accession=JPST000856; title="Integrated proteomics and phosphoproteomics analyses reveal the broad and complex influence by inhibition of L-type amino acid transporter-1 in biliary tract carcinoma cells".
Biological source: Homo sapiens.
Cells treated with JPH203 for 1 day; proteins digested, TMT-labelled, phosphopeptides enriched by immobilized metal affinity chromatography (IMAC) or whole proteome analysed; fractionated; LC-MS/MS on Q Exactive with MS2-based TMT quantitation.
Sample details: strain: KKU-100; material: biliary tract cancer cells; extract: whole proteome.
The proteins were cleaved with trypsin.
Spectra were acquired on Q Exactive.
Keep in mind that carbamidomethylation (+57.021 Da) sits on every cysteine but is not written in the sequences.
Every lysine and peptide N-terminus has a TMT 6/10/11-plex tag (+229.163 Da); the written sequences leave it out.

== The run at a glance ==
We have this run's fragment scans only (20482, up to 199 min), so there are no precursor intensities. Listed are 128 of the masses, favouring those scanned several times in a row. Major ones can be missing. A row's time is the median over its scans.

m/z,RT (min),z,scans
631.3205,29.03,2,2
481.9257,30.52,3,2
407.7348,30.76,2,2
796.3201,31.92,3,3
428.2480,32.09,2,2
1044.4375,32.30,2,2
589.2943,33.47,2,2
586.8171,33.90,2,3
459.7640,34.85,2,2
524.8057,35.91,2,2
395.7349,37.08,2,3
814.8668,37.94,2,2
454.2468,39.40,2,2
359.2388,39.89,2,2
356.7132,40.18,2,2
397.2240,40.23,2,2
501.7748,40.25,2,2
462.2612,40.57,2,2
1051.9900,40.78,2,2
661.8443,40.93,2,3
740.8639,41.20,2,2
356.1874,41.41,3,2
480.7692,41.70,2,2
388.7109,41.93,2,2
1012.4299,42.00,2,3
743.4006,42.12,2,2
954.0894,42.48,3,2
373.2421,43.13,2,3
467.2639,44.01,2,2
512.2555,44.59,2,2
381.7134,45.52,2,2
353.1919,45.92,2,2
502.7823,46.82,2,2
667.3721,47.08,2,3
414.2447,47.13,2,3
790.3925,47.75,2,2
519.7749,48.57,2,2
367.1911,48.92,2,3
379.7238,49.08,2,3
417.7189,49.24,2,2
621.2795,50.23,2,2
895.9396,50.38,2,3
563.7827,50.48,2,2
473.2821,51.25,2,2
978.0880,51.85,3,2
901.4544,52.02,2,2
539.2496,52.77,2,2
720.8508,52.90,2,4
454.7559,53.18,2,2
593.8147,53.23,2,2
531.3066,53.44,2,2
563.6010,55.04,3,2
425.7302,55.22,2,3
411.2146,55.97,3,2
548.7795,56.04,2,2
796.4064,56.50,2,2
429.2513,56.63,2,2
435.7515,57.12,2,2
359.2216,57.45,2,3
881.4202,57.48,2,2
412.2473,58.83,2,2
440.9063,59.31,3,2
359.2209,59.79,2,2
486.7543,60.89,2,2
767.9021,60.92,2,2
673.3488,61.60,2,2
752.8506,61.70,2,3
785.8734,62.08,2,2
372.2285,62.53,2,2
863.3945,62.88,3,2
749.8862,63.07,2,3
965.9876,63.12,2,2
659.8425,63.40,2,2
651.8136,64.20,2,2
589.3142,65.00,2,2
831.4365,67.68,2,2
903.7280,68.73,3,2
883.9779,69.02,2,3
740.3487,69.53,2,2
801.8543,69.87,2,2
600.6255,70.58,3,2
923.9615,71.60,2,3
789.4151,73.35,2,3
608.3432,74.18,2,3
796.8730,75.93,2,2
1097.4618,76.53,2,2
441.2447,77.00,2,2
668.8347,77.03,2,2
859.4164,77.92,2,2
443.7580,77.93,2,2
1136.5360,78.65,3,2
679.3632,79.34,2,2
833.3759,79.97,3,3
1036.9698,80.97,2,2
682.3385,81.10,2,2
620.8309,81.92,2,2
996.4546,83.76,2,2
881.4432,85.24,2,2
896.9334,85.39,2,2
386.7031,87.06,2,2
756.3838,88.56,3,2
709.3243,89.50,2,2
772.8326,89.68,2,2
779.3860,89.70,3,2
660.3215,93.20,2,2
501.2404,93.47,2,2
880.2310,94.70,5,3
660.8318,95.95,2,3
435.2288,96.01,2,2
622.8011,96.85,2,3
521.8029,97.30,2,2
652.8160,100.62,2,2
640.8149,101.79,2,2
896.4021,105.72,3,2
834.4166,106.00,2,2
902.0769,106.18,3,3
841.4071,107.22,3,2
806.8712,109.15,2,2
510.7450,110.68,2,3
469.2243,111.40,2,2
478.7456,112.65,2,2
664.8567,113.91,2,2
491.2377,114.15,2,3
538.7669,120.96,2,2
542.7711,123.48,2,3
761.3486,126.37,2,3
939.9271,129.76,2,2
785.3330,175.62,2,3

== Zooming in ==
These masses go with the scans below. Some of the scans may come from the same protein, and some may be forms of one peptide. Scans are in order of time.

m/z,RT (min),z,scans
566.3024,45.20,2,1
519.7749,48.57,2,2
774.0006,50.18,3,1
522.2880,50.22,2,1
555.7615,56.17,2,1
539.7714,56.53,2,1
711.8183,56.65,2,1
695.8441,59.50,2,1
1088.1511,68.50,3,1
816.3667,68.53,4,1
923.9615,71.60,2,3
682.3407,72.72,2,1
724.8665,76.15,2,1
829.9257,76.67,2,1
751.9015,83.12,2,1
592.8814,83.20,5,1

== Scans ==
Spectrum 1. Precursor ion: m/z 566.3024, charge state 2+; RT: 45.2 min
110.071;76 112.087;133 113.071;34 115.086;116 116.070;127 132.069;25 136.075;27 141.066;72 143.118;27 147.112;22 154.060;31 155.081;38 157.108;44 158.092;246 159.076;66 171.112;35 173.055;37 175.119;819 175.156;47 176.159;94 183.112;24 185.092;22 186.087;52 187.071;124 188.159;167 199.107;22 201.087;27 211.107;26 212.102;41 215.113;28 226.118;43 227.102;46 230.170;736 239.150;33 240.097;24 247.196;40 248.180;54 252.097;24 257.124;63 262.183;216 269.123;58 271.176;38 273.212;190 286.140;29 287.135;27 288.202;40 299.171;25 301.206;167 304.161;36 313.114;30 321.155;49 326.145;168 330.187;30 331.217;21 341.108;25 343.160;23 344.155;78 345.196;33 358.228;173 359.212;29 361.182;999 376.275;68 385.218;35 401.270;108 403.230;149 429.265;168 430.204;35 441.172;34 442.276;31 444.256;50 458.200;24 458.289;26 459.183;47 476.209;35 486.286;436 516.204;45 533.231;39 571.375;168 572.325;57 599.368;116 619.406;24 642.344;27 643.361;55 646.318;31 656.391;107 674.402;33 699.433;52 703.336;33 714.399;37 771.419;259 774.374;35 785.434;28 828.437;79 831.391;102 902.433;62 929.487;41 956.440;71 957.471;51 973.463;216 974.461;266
Interpretation: AGAGLGDGER
Assignment confidence: almost certain
Other possibilities: none in contention
From: Serrate RNA effector molecule homolog (SRRT, Q9BXP5)
Fragment assignments: 175.12 y_1; 304.16 y_2; 361.18 y_3; 476.21 y_4; 533.23 y_5; 646.32 y_6; 703.34 y_7; 774.37 y_8; 831.39 y_9; 301.21 b_1; 358.23 b_2; 429.27 b_3; 486.29 b_4; 599.37 b_5; 656.39 b_6; 771.42 b_7; 828.44 b_8; 157.11 y_1-18; 158.09 y_1-17; 287.14 y_2-17; 344.16 y_3-17; 458.20 y_4-18; 459.18 y_4-17; 516.20 y_5-17; 273.21 a_1; 401.27 a_3; 458.29 a_4; 571.38 a_5; 143.12 GL-28 internal; 159.08 GE-28 internal; 171.11 GL internal; 173.06 GD internal; 186.09 GAG internal; 187.07 GE internal; 286.14 LGD internal; 299.17 GAGL internal; 343.16 GLGD internal; 112.09 imm(R-17); 230.17 cleaved tag

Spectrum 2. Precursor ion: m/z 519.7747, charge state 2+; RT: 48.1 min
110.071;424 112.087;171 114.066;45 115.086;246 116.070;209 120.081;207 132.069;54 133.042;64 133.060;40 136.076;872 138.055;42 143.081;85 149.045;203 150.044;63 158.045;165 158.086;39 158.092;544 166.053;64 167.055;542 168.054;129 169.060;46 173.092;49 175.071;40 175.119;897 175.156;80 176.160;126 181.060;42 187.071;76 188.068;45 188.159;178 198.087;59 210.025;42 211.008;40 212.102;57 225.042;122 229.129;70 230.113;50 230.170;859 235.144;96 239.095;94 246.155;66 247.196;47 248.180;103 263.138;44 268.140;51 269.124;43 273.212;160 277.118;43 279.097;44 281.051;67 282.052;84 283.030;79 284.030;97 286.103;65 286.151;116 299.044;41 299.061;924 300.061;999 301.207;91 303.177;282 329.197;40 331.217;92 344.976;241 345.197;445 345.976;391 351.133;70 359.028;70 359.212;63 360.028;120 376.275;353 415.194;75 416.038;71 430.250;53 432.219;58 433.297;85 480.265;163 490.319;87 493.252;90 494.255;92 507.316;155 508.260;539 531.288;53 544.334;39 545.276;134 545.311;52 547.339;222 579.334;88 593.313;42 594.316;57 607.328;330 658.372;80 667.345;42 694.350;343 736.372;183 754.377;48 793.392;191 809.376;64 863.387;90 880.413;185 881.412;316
Interpretation: DYVEGAR
Assignment confidence: almost certain
Other possibilities: none in contention
From: Microtubule cross-linking factor 1 (MTCL1, Q9Y4B5)
Fragment assignments: 175.12 y_1; 246.16 y_2; 303.18 y_3; 432.22 y_4; 531.29 y_5; 694.35 y_6; 345.20 b_1; 508.26 b_2; 607.33 b_3; 736.37 b_4; 793.39 b_5; 158.09 y_1-17; 229.13 y_2-17; 286.15 y_3-17; 415.19 y_4-17; 480.27 a_2; 579.33 a_3; 112.09 imm(R-17); 136.08 imm(Y); 230.17 cleaved tag

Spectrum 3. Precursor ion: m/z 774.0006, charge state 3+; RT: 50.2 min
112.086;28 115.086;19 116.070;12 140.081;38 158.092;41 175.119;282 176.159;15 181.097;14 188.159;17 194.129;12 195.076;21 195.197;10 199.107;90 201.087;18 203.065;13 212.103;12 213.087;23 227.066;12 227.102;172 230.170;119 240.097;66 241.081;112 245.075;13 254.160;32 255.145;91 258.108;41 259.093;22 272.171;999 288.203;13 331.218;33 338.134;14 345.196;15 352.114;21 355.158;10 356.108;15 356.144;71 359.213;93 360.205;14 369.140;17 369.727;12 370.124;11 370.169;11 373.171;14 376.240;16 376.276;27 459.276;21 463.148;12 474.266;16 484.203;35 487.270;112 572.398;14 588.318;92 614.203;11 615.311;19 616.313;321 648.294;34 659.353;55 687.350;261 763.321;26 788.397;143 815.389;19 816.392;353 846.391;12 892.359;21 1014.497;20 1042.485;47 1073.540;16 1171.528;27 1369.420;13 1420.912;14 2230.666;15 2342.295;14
Interpretation: EQEAEPEEQEEDSSSDPR
Assignment confidence: almost certain
Other possibilities: none in contention
From: Microfibrillar-associated protein 1 (MFAP1, P55081)
Fragment assignments: 175.12 y_1; 272.17 y_2; 648.29 y_6; 763.32 y_7; 892.36 y_8; 359.21 b_1; 487.27 b_2; 616.31 b_3; 687.35 b_4; 816.39 b_5; 1042.49 b_7; 1171.53 b_8; 158.09 y_1-17; 254.16 y_2-18; 255.15 y_2-17; 370.17 y_3-17; 331.22 a_1; 459.28 a_2; 588.32 a_3; 659.35 a_4; 788.40 a_5; 1014.50 a_7; 199.11 EP-28 internal; 201.09 EA internal; 203.07 DS internal; 213.09 DP internal; 227.07 ED-18 internal; 227.10 EP internal; 240.10 QE-18 internal; 241.08 EE-18 internal; 245.08 ED internal; 258.11 QE internal; 259.09 EE internal; 338.13 EPE-18 internal; 356.14 EPE internal; 484.20 PEEQ internal; 112.09 imm(R-17); 230.17 cleaved tag

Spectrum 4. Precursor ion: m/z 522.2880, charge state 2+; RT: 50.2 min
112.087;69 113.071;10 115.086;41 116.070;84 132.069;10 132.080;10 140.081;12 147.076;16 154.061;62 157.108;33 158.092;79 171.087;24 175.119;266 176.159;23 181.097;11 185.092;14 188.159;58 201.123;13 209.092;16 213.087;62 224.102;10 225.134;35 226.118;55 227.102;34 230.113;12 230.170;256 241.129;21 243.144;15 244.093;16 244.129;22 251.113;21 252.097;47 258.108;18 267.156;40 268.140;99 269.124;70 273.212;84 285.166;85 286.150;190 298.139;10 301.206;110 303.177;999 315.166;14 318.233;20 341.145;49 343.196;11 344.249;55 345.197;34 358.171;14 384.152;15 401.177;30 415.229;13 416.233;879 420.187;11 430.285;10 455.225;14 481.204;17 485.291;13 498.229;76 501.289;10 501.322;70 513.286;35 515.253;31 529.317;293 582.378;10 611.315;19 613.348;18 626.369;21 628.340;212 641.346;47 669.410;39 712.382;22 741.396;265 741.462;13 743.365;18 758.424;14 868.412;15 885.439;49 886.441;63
Interpretation: ADLPDQR
Assignment confidence: almost certain
Other possibilities: none in contention
From: Ras-related protein Rab-27B (RAB27B, O00194)
Fragment assignments: 175.12 y_1; 303.18 y_2; 515.25 y_4; 628.34 y_5; 743.37 y_6; 301.21 b_1; 416.23 b_2; 529.32 b_3; 626.37 b_4; 741.40 b_5; 157.11 y_1-18; 158.09 y_1-17; 285.17 y_2-18; 286.15 y_2-17; 401.18 y_3-17; 498.23 y_4-17; 611.32 y_5-17; 273.21 a_1; 501.32 a_3; 513.29 precursor-18^2; 185.09 PD-28 internal; 213.09 PD internal; 244.09 DQ internal; 341.15 PDQ internal; 112.09 imm(R-17); 230.17 cleaved tag

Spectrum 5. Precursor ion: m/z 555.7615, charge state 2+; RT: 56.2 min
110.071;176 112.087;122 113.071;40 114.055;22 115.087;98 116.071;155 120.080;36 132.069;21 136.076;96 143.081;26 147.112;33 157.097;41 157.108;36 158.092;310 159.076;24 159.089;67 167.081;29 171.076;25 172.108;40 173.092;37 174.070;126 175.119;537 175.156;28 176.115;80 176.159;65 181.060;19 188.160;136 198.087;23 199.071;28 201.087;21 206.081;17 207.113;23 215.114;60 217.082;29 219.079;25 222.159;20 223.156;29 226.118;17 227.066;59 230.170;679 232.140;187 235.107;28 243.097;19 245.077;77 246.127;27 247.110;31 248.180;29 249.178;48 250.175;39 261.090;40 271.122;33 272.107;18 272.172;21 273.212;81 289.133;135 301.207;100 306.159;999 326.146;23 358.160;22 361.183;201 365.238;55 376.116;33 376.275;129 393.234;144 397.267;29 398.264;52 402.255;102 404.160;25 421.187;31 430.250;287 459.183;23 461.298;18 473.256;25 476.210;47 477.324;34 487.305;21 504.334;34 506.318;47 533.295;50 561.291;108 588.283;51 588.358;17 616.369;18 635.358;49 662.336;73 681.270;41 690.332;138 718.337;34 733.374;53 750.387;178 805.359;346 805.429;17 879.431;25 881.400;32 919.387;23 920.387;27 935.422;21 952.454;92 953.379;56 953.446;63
Interpretation: AEMEDMR
Assignment confidence: almost certain
Other possibilities: none in contention
From: Microtubule cross-linking factor 1 (MTCL1, Q9Y4B5)
Fragment assignments: 175.12 y_1; 306.16 y_2; 421.19 y_3; 681.27 y_5; 301.21 b_1; 430.25 b_2; 561.29 b_3; 690.33 b_4; 805.36 b_5; 157.11 y_1-18; 158.09 y_1-17; 289.13 y_2-17; 404.16 y_3-17; 273.21 a_1; 402.26 a_2; 533.30 a_3; 662.34 a_4; 376.12 MED internal; 112.09 imm(R-17); 230.17 cleaved tag
Probable co-eluting peptide: YLEDEGR/2 at m/z 555.78, with 232.14 y_2; 361.18 y_3; 476.21 y_4; 506.32 b_2; 635.36 b_3; 718.34 y_6; 750.39 b_4; 879.43 b_5

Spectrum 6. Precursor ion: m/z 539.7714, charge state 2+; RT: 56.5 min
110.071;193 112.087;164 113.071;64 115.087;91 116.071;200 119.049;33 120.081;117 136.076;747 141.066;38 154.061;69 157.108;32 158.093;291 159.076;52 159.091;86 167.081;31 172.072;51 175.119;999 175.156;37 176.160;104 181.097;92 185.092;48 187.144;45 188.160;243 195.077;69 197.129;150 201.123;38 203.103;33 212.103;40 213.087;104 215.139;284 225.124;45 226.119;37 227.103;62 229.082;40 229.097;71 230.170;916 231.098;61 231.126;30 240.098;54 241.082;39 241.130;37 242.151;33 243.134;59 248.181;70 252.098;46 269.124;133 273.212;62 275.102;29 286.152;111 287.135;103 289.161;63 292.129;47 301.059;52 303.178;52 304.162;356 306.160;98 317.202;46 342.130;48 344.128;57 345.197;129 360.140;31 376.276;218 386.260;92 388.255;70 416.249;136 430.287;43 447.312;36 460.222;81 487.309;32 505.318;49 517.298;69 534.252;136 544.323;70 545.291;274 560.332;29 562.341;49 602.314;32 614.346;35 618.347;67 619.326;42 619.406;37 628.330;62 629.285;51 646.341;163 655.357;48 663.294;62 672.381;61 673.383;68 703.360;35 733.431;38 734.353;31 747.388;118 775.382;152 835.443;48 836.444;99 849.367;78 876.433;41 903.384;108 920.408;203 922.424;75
Interpretation: unknown

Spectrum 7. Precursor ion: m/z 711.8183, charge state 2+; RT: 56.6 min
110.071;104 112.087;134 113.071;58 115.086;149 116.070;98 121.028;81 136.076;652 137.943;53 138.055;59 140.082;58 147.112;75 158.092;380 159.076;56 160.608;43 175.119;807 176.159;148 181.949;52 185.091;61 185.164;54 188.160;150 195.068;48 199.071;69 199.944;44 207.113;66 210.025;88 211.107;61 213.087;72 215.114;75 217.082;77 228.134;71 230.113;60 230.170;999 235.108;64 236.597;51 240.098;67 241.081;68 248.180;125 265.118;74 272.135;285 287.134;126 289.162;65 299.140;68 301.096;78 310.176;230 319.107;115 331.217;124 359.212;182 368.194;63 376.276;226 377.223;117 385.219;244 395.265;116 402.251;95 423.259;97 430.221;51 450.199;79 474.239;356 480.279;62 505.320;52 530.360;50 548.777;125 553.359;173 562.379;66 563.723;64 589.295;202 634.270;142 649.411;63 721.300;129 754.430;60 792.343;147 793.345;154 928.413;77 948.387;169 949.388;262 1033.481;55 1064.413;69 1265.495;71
Interpretation: no reliable match

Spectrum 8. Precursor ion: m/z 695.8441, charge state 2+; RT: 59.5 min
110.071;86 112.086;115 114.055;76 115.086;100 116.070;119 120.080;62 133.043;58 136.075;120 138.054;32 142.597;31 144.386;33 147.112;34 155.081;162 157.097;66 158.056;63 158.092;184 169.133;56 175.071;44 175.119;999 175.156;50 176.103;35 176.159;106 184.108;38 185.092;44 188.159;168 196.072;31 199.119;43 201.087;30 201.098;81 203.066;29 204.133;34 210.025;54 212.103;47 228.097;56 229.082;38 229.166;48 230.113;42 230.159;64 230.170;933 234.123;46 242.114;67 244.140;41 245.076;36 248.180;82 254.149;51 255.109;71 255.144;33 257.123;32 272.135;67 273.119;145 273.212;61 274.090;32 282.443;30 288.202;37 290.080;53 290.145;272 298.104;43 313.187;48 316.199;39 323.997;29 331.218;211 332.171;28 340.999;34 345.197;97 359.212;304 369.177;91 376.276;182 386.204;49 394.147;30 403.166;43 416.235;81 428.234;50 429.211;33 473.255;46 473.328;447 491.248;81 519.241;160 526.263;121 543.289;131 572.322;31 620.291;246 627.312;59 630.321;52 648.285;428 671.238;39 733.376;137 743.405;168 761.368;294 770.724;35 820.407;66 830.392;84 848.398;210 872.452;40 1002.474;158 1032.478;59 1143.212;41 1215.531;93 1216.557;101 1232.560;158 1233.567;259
Interpretation: ECELSPGVN[Deamidated]R
Assignment confidence: almost certain
Other possibilities: none in contention
From: Serrate RNA effector molecule homolog (SRRT, Q9BXP5)
Fragment assignments: 175.12 y_1; 290.15 y_2; 543.29 y_5; 630.32 y_6; 743.41 y_7; 872.45 y_8; 1032.48 y_9; 359.21 b_1; 519.24 b_2; 648.29 b_3; 761.37 b_4; 848.40 b_5; 1002.47 b_7; 1216.56 b_9; 158.09 y_1-17; 272.14 y_2-18; 273.12 y_2-17; 429.21 y_4-17; 526.26 y_5-17; 830.39 b_5-18; 331.22 a_1; 491.25 a_2; 620.29 a_3; 733.38 a_4; 820.41 a_5; 155.08 PG internal; 157.10 GV internal; 185.09 SP internal; 242.11 SPG internal; 254.15 PGV internal; 290.08 CE internal; 369.18 PGVN[Deamidated] internal; 403.17 CEL internal; 112.09 imm(R-17); 133.04 imm(C(cam)); 230.17 cleaved tag

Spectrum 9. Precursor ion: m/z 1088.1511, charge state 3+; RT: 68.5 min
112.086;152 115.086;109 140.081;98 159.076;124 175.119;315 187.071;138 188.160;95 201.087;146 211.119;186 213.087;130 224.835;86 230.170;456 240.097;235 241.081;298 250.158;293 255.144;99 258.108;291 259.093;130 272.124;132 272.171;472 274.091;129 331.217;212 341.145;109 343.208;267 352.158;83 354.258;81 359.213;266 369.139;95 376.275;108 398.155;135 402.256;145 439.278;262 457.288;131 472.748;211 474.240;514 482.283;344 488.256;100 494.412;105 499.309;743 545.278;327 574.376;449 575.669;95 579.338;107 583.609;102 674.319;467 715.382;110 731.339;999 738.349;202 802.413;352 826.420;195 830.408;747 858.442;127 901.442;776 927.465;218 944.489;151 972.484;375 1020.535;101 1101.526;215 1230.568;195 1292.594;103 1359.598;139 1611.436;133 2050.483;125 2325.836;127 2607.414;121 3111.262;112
Interpretation: EDAEGVAAEEEQEGDSGEQETGATDARPR
Assignment confidence: almost certain
Other possibilities: none in contention
From: DnaJ homolog subfamily C member 1 (DNAJC1, Q96KC8)
Fragment assignments: 175.12 y_1; 272.17 y_2; 499.31 y_4; 250.16 y_4^2; 715.38 y_6; 944.49 y_9; 472.75 y_9^2; 359.21 b_1; 474.24 b_2; 545.28 b_3; 674.32 b_4; 731.34 b_5; 830.41 b_6; 901.44 b_7; 972.48 b_8; 1101.53 b_9; 1230.57 b_10; 1359.60 b_11; 255.14 y_2-17; 482.28 y_4-17; 826.42 y_8-17; 927.47 y_9-17; 331.22 a_1; 802.41 a_6; 159.08 TG internal; 187.07 DA internal; 201.09 AE internal; 240.10 EQ-18 internal; 241.08 EE-18 internal; 258.11 EQ internal; 259.09 EE internal; 272.12 AAE internal; 112.09 imm(R-17); 230.17 cleaved tag

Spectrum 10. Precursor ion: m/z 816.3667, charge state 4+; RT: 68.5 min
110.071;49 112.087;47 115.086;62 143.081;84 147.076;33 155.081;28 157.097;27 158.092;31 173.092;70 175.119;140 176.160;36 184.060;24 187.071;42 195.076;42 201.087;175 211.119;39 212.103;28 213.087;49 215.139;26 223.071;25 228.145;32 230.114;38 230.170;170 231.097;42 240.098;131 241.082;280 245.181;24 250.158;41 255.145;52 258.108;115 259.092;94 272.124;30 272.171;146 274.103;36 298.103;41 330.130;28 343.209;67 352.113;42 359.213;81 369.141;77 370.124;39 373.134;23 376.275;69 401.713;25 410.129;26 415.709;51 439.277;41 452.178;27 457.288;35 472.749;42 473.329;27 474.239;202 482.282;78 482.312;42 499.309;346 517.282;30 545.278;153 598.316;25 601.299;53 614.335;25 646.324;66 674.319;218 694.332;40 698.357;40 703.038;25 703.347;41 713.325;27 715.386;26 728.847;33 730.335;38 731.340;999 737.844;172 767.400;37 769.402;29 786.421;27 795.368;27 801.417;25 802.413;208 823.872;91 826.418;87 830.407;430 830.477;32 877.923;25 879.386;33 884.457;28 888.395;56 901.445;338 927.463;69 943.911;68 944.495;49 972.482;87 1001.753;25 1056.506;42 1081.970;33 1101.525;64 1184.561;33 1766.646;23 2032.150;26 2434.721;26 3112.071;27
Same neutral mass as scan 9, in a different charge state and at about the same time. Shared peaks include scan 9's b_9, y_1, y_2, y_4, y_4^2, y_6, y_9 and y_9^2.
Interpretation: EDAEGVAAEEEQEGDSGEQETGATDARPR
Assignment confidence: almost certain
Other possibilities: none in contention
From: DnaJ homolog subfamily C member 1 (DNAJC1, Q96KC8)
Fragment assignments: 175.12 y_1; 272.17 y_2; 499.31 y_4; 250.16 y_4^2; 614.34 y_5; 715.39 y_6; 786.42 y_7; 944.50 y_9; 472.75 y_9^2; 601.30 y_11^2; 694.33 y_13^2; 737.84 y_14^2; 795.37 y_15^2; 823.87 y_16^2; 888.40 y_17^2; 359.21 b_1; 474.24 b_2; 545.28 b_3; 674.32 b_4; 731.34 b_5; 830.41 b_6; 901.45 b_7; 972.48 b_8; 1101.53 b_9; 158.09 y_1-17; 255.15 y_2-17; 482.28 y_4-17; 698.36 y_6-17; 769.40 y_7-17; 826.42 y_8-17; 927.46 y_9-17; 1056.51 y_10-17; 1184.56 y_11-17; 728.85 y_14-18^2; 879.39 y_17-18^2; 943.91 y_18-17^2; 713.33 b_5-18; 517.28 a_3; 646.32 a_4; 703.35 a_5; 802.41 a_6; 115.09 AA-28 internal; 143.08 AA internal; 155.08 AT-18 internal; 157.10 GV internal; 173.09 AT internal; 187.07 DA internal; 201.09 AE internal; 212.10 TGA-18 internal; 213.09 ET-18 internal; 228.15 AR internal; 230.11 TGA internal; 231.10 ET internal; 240.10 EQ-18 internal; 241.08 EE-18 internal; 258.11 EQ internal; 259.09 EE internal; 272.12 AAE internal; 274.10 SGE internal; 330.13 AEE internal; 373.13 DAEG internal; 112.09 imm(R-17); 230.17 cleaved tag

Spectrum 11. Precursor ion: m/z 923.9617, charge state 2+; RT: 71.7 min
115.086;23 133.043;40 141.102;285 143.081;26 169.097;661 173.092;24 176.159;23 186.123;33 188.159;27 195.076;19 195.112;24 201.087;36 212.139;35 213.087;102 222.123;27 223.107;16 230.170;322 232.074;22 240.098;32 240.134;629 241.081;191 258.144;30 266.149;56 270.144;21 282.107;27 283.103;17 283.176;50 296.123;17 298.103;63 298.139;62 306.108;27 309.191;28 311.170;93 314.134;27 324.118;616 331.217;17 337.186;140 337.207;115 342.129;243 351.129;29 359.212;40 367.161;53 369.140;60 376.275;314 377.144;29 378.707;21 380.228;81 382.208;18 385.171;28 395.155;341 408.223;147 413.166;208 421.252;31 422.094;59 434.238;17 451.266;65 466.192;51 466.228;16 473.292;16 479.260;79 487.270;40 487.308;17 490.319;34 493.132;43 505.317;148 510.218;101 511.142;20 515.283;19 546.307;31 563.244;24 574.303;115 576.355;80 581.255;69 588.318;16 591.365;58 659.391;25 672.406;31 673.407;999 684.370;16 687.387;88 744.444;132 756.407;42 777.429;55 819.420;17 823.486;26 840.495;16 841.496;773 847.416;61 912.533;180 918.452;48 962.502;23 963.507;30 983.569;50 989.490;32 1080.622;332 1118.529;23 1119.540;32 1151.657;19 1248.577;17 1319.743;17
Interpretation: no confident match

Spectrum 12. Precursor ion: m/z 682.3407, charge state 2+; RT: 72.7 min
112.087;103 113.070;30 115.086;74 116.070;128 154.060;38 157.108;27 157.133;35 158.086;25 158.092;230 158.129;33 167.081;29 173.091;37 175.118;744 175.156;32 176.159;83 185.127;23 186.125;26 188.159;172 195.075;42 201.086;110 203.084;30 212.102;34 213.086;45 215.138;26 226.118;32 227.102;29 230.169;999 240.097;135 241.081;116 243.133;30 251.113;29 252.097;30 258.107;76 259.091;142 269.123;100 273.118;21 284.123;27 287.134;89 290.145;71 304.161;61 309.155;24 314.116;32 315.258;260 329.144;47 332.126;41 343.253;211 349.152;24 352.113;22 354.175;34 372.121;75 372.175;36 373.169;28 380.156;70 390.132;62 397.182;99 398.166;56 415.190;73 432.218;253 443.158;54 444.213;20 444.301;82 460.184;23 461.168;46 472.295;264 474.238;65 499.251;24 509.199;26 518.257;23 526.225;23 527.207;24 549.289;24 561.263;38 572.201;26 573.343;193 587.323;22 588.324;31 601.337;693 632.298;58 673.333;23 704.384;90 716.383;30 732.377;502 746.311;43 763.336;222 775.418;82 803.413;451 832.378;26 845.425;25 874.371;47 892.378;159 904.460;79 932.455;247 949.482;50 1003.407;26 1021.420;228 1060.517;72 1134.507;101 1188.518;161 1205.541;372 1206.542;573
Interpretation: IEEMAEQER
Assignment confidence: almost certain
Other possibilities: none in contention
From: Nuclear pore complex protein Nup133 (NUP133, Q8WUM0)
Fragment assignments: 175.12 y_1; 304.16 y_2; 432.22 y_3; 561.26 y_4; 632.30 y_5; 763.34 y_6; 892.38 y_7; 1021.42 y_8; 343.25 b_1; 472.30 b_2; 601.34 b_3; 732.38 b_4; 803.41 b_5; 932.46 b_6; 1060.52 b_7; 157.11 y_1-18; 158.09 y_1-17; 287.13 y_2-17; 415.19 y_3-17; 746.31 y_6-17; 373.17 y_6-18^2; 874.37 y_7-18; 1003.41 y_8-18; 315.26 a_1; 444.30 a_2; 573.34 a_3; 704.38 a_4; 775.42 a_5; 904.46 a_6; 673.33 precursor-18^2; 173.09 AE-28 internal; 201.09 AE internal; 203.08 MA internal; 240.10 EQ-18 internal; 241.08 EE-18 internal; 258.11 EQ internal; 259.09 EE internal; 314.12 EMA-18 internal; 329.14 AEQ internal; 332.13 EMA internal; 372.12 EEM-18 internal; 390.13 EEM internal; 460.18 MAEQ internal; 461.17 EEMA internal; 112.09 imm(R-17); 230.17 cleaved tag

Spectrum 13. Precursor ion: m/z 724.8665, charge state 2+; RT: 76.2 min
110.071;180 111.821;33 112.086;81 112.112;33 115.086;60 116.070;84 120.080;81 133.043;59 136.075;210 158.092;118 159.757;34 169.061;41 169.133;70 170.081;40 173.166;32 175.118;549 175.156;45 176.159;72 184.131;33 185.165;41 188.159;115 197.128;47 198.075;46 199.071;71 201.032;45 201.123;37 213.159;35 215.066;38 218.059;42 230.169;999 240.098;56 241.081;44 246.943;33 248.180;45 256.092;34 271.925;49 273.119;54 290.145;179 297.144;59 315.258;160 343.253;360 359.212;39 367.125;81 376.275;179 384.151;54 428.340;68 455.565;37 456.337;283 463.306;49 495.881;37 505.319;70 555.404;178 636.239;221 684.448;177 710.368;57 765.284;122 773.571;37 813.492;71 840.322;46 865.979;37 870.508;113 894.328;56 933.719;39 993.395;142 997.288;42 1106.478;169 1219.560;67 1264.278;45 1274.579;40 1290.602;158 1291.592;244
Interpretation: LLVEEGCEDR
Assignment confidence: almost certain
Other possibilities: none in contention
From: N-acetyltaurine hydrolase (PTER, Q96BW5)
Fragment assignments: 175.12 y_1; 290.15 y_2; 636.24 y_5; 765.28 y_6; 894.33 y_7; 993.40 y_8; 1106.48 y_9; 343.25 b_1; 456.34 b_2; 555.40 b_3; 684.45 b_4; 813.49 b_5; 870.51 b_6; 158.09 y_1-17; 273.12 y_2-17; 315.26 a_1; 428.34 a_2; 185.17 LV-28 internal; 213.16 LV internal; 218.06 GC internal; 112.09 imm(R-17); 133.04 imm(C(cam)); 230.17 cleaved tag

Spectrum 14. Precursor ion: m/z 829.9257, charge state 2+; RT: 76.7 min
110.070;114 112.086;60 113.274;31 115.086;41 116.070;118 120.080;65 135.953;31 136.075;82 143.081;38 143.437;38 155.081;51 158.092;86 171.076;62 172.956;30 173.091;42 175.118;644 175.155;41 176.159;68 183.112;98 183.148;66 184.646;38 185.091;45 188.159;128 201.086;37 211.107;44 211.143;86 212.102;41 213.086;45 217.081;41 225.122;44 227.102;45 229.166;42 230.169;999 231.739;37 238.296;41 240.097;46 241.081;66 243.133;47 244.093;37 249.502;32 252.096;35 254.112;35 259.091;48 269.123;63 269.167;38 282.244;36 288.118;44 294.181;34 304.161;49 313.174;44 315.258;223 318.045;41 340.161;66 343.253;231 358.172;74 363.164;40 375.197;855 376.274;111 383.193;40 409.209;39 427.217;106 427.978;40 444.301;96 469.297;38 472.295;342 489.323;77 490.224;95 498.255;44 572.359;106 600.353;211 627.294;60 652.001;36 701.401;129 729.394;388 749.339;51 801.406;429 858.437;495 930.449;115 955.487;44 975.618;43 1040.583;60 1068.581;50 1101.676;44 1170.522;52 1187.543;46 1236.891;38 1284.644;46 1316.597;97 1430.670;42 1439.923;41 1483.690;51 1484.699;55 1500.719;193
Interpretation: LEQEEPLTDAER
Assignment confidence: almost certain
Other possibilities: none in contention
From: Tight junction-associated protein 1 (TJAP1, Q5JTD0)
Fragment assignments: 175.12 y_1; 304.16 y_2; 375.20 y_3; 490.22 y_4; 801.41 y_7; 930.45 y_8; 1187.54 y_10; 1316.60 y_11; 343.25 b_1; 472.30 b_2; 600.35 b_3; 729.39 b_4; 858.44 b_5; 955.49 b_6; 1068.58 b_7; 1284.64 b_9; 158.09 y_1-17; 358.17 y_3-17; 1170.52 y_10-17; 315.26 a_1; 444.30 a_2; 572.36 a_3; 701.40 a_4; 1040.58 a_7; 173.09 AE-28 internal; 183.15 PL-28 internal; 201.09 AE internal; 211.14 PL internal; 217.08 TD internal; 227.10 EP internal; 241.08 EE-18 internal; 259.09 EE internal; 288.12 TDA internal; 427.22 PLTD internal; 498.26 PLTDA internal; 627.29 PLTDAE internal; 112.09 imm(R-17); 230.17 cleaved tag

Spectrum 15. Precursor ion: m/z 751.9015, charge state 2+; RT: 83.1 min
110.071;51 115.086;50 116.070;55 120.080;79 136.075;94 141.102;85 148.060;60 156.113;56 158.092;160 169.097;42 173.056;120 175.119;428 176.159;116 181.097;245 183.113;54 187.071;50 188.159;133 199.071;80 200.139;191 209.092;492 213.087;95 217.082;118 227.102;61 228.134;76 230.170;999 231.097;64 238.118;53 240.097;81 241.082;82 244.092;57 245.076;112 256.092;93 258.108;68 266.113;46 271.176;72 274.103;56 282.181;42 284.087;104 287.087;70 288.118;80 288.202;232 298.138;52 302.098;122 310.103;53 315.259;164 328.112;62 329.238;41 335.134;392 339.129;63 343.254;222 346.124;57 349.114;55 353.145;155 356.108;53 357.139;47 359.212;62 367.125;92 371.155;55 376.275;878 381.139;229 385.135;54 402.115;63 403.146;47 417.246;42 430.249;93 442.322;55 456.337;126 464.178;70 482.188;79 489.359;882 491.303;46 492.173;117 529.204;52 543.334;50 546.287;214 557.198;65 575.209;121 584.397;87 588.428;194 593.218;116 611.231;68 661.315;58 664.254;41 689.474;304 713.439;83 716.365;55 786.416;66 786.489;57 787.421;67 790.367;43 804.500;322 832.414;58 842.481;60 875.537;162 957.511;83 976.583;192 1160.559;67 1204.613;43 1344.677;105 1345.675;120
Interpretation: LLQEEN[Deamidated]EELR
Assignment confidence: almost certain
Other possibilities: none in contention
From: Tight junction-associated protein 1 (TJAP1, Q5JTD0)
Fragment assignments: 175.12 y_1; 288.20 y_2; 417.25 y_3; 546.29 y_4; 661.32 y_5; 343.25 b_1; 456.34 b_2; 584.40 b_3; 713.44 b_4; 842.48 b_5; 957.51 b_6; 158.09 y_1-17; 271.18 y_2-17; 315.26 a_1; 230.17 cleaved tag

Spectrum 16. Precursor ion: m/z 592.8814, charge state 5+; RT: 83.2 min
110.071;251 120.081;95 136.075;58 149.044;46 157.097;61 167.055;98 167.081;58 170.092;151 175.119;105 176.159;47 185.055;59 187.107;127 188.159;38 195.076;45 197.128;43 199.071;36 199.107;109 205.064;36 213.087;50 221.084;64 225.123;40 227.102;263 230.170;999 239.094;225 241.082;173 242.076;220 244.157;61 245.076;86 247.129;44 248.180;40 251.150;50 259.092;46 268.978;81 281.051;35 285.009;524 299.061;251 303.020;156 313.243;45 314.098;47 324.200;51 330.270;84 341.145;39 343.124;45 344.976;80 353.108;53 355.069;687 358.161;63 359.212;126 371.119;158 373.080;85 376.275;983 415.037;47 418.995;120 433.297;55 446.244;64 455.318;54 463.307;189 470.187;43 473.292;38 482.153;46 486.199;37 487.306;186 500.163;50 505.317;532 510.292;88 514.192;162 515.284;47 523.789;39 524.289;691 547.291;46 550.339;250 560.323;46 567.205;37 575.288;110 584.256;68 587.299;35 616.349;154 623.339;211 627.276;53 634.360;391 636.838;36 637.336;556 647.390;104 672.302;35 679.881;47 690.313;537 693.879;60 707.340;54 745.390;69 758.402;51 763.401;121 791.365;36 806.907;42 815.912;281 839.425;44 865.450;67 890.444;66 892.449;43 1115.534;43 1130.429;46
Interpretation: ESEDKPEIEDVGS[Phospho]DEEEEK
Assignment confidence: almost certain
Other possibilities: none in contention
From: Heat shock protein HSP 90-alpha (HSP90AA1, P07900)
Fragment assignments: 376.28 y_1; 505.32 y_2; 634.36 y_3; 763.40 y_4; 892.45 y_5; 359.21 b_1; 446.24 b_2; 575.29 b_3; 690.31 b_4; 524.29 b_5^2; 637.34 b_7^2; 693.88 b_8^2; 758.40 b_9^2; 815.91 b_10^2; 865.45 b_11^2; 487.31 y_2-18; 244.16 y_2-18^2; 616.35 y_3-18; 745.39 y_4-18; 672.30 b_4-18; 515.28 b_5-18^2; 806.91 b_10-18^2; 547.29 a_3; 358.16 IED internal; 584.26 PEIED internal; 230.17 cleaved tag

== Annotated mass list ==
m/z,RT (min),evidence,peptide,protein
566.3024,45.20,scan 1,AGAGLGDGER,SRRT
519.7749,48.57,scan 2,DYVEGAR,MTCL1
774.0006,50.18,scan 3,EQEAEPEEQEEDSSSDPR,MFAP1
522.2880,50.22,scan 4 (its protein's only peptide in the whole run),ADLPDQR,RAB27B (rests on one peptide)
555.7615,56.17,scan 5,AEMEDMR,MTCL1
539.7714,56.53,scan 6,not assigned,-
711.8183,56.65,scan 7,not assigned,-
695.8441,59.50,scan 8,ECELSPGVN[Deamidated]R,SRRT
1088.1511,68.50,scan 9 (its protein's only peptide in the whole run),EDAEGVAAEEEQEGDSGEQETGATDARPR,DNAJC1 (rests on one peptide)
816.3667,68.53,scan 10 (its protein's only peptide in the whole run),EDAEGVAAEEEQEGDSGEQETGATDARPR,DNAJC1 (rests on one peptide)
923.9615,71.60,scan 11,not assigned,-
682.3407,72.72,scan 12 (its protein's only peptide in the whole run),IEEMAEQER,NUP133 (rests on one peptide)
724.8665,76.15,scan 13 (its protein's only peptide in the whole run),LLVEEGCEDR,PTER (rests on one peptide)
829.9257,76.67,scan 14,LEQEEPLTDAER,TJAP1
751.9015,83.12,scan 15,LLQEEN[Deamidated]EELR,TJAP1
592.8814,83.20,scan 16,ESEDKPEIEDVGS[Phospho]DEEEEK,HSP90AA1

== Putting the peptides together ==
- Scans 1 and 8: 2 peptides of Serrate RNA effector molecule homolog (SRRT, Q9BXP5). These scans cover residues 291-300 and 489-498 of its 876 residues.
- Scans 2 and 5: 2 peptides of Microtubule cross-linking factor 1 (MTCL1, Q9Y4B5). These scans cover residues 597-603 and 1567-1573 of its 1905 residues.
- Scans 14 and 15: 2 peptides of Tight junction-associated protein 1 (TJAP1, Q5JTD0). These scans cover residues 30-41 and 44-53 of its 557 residues.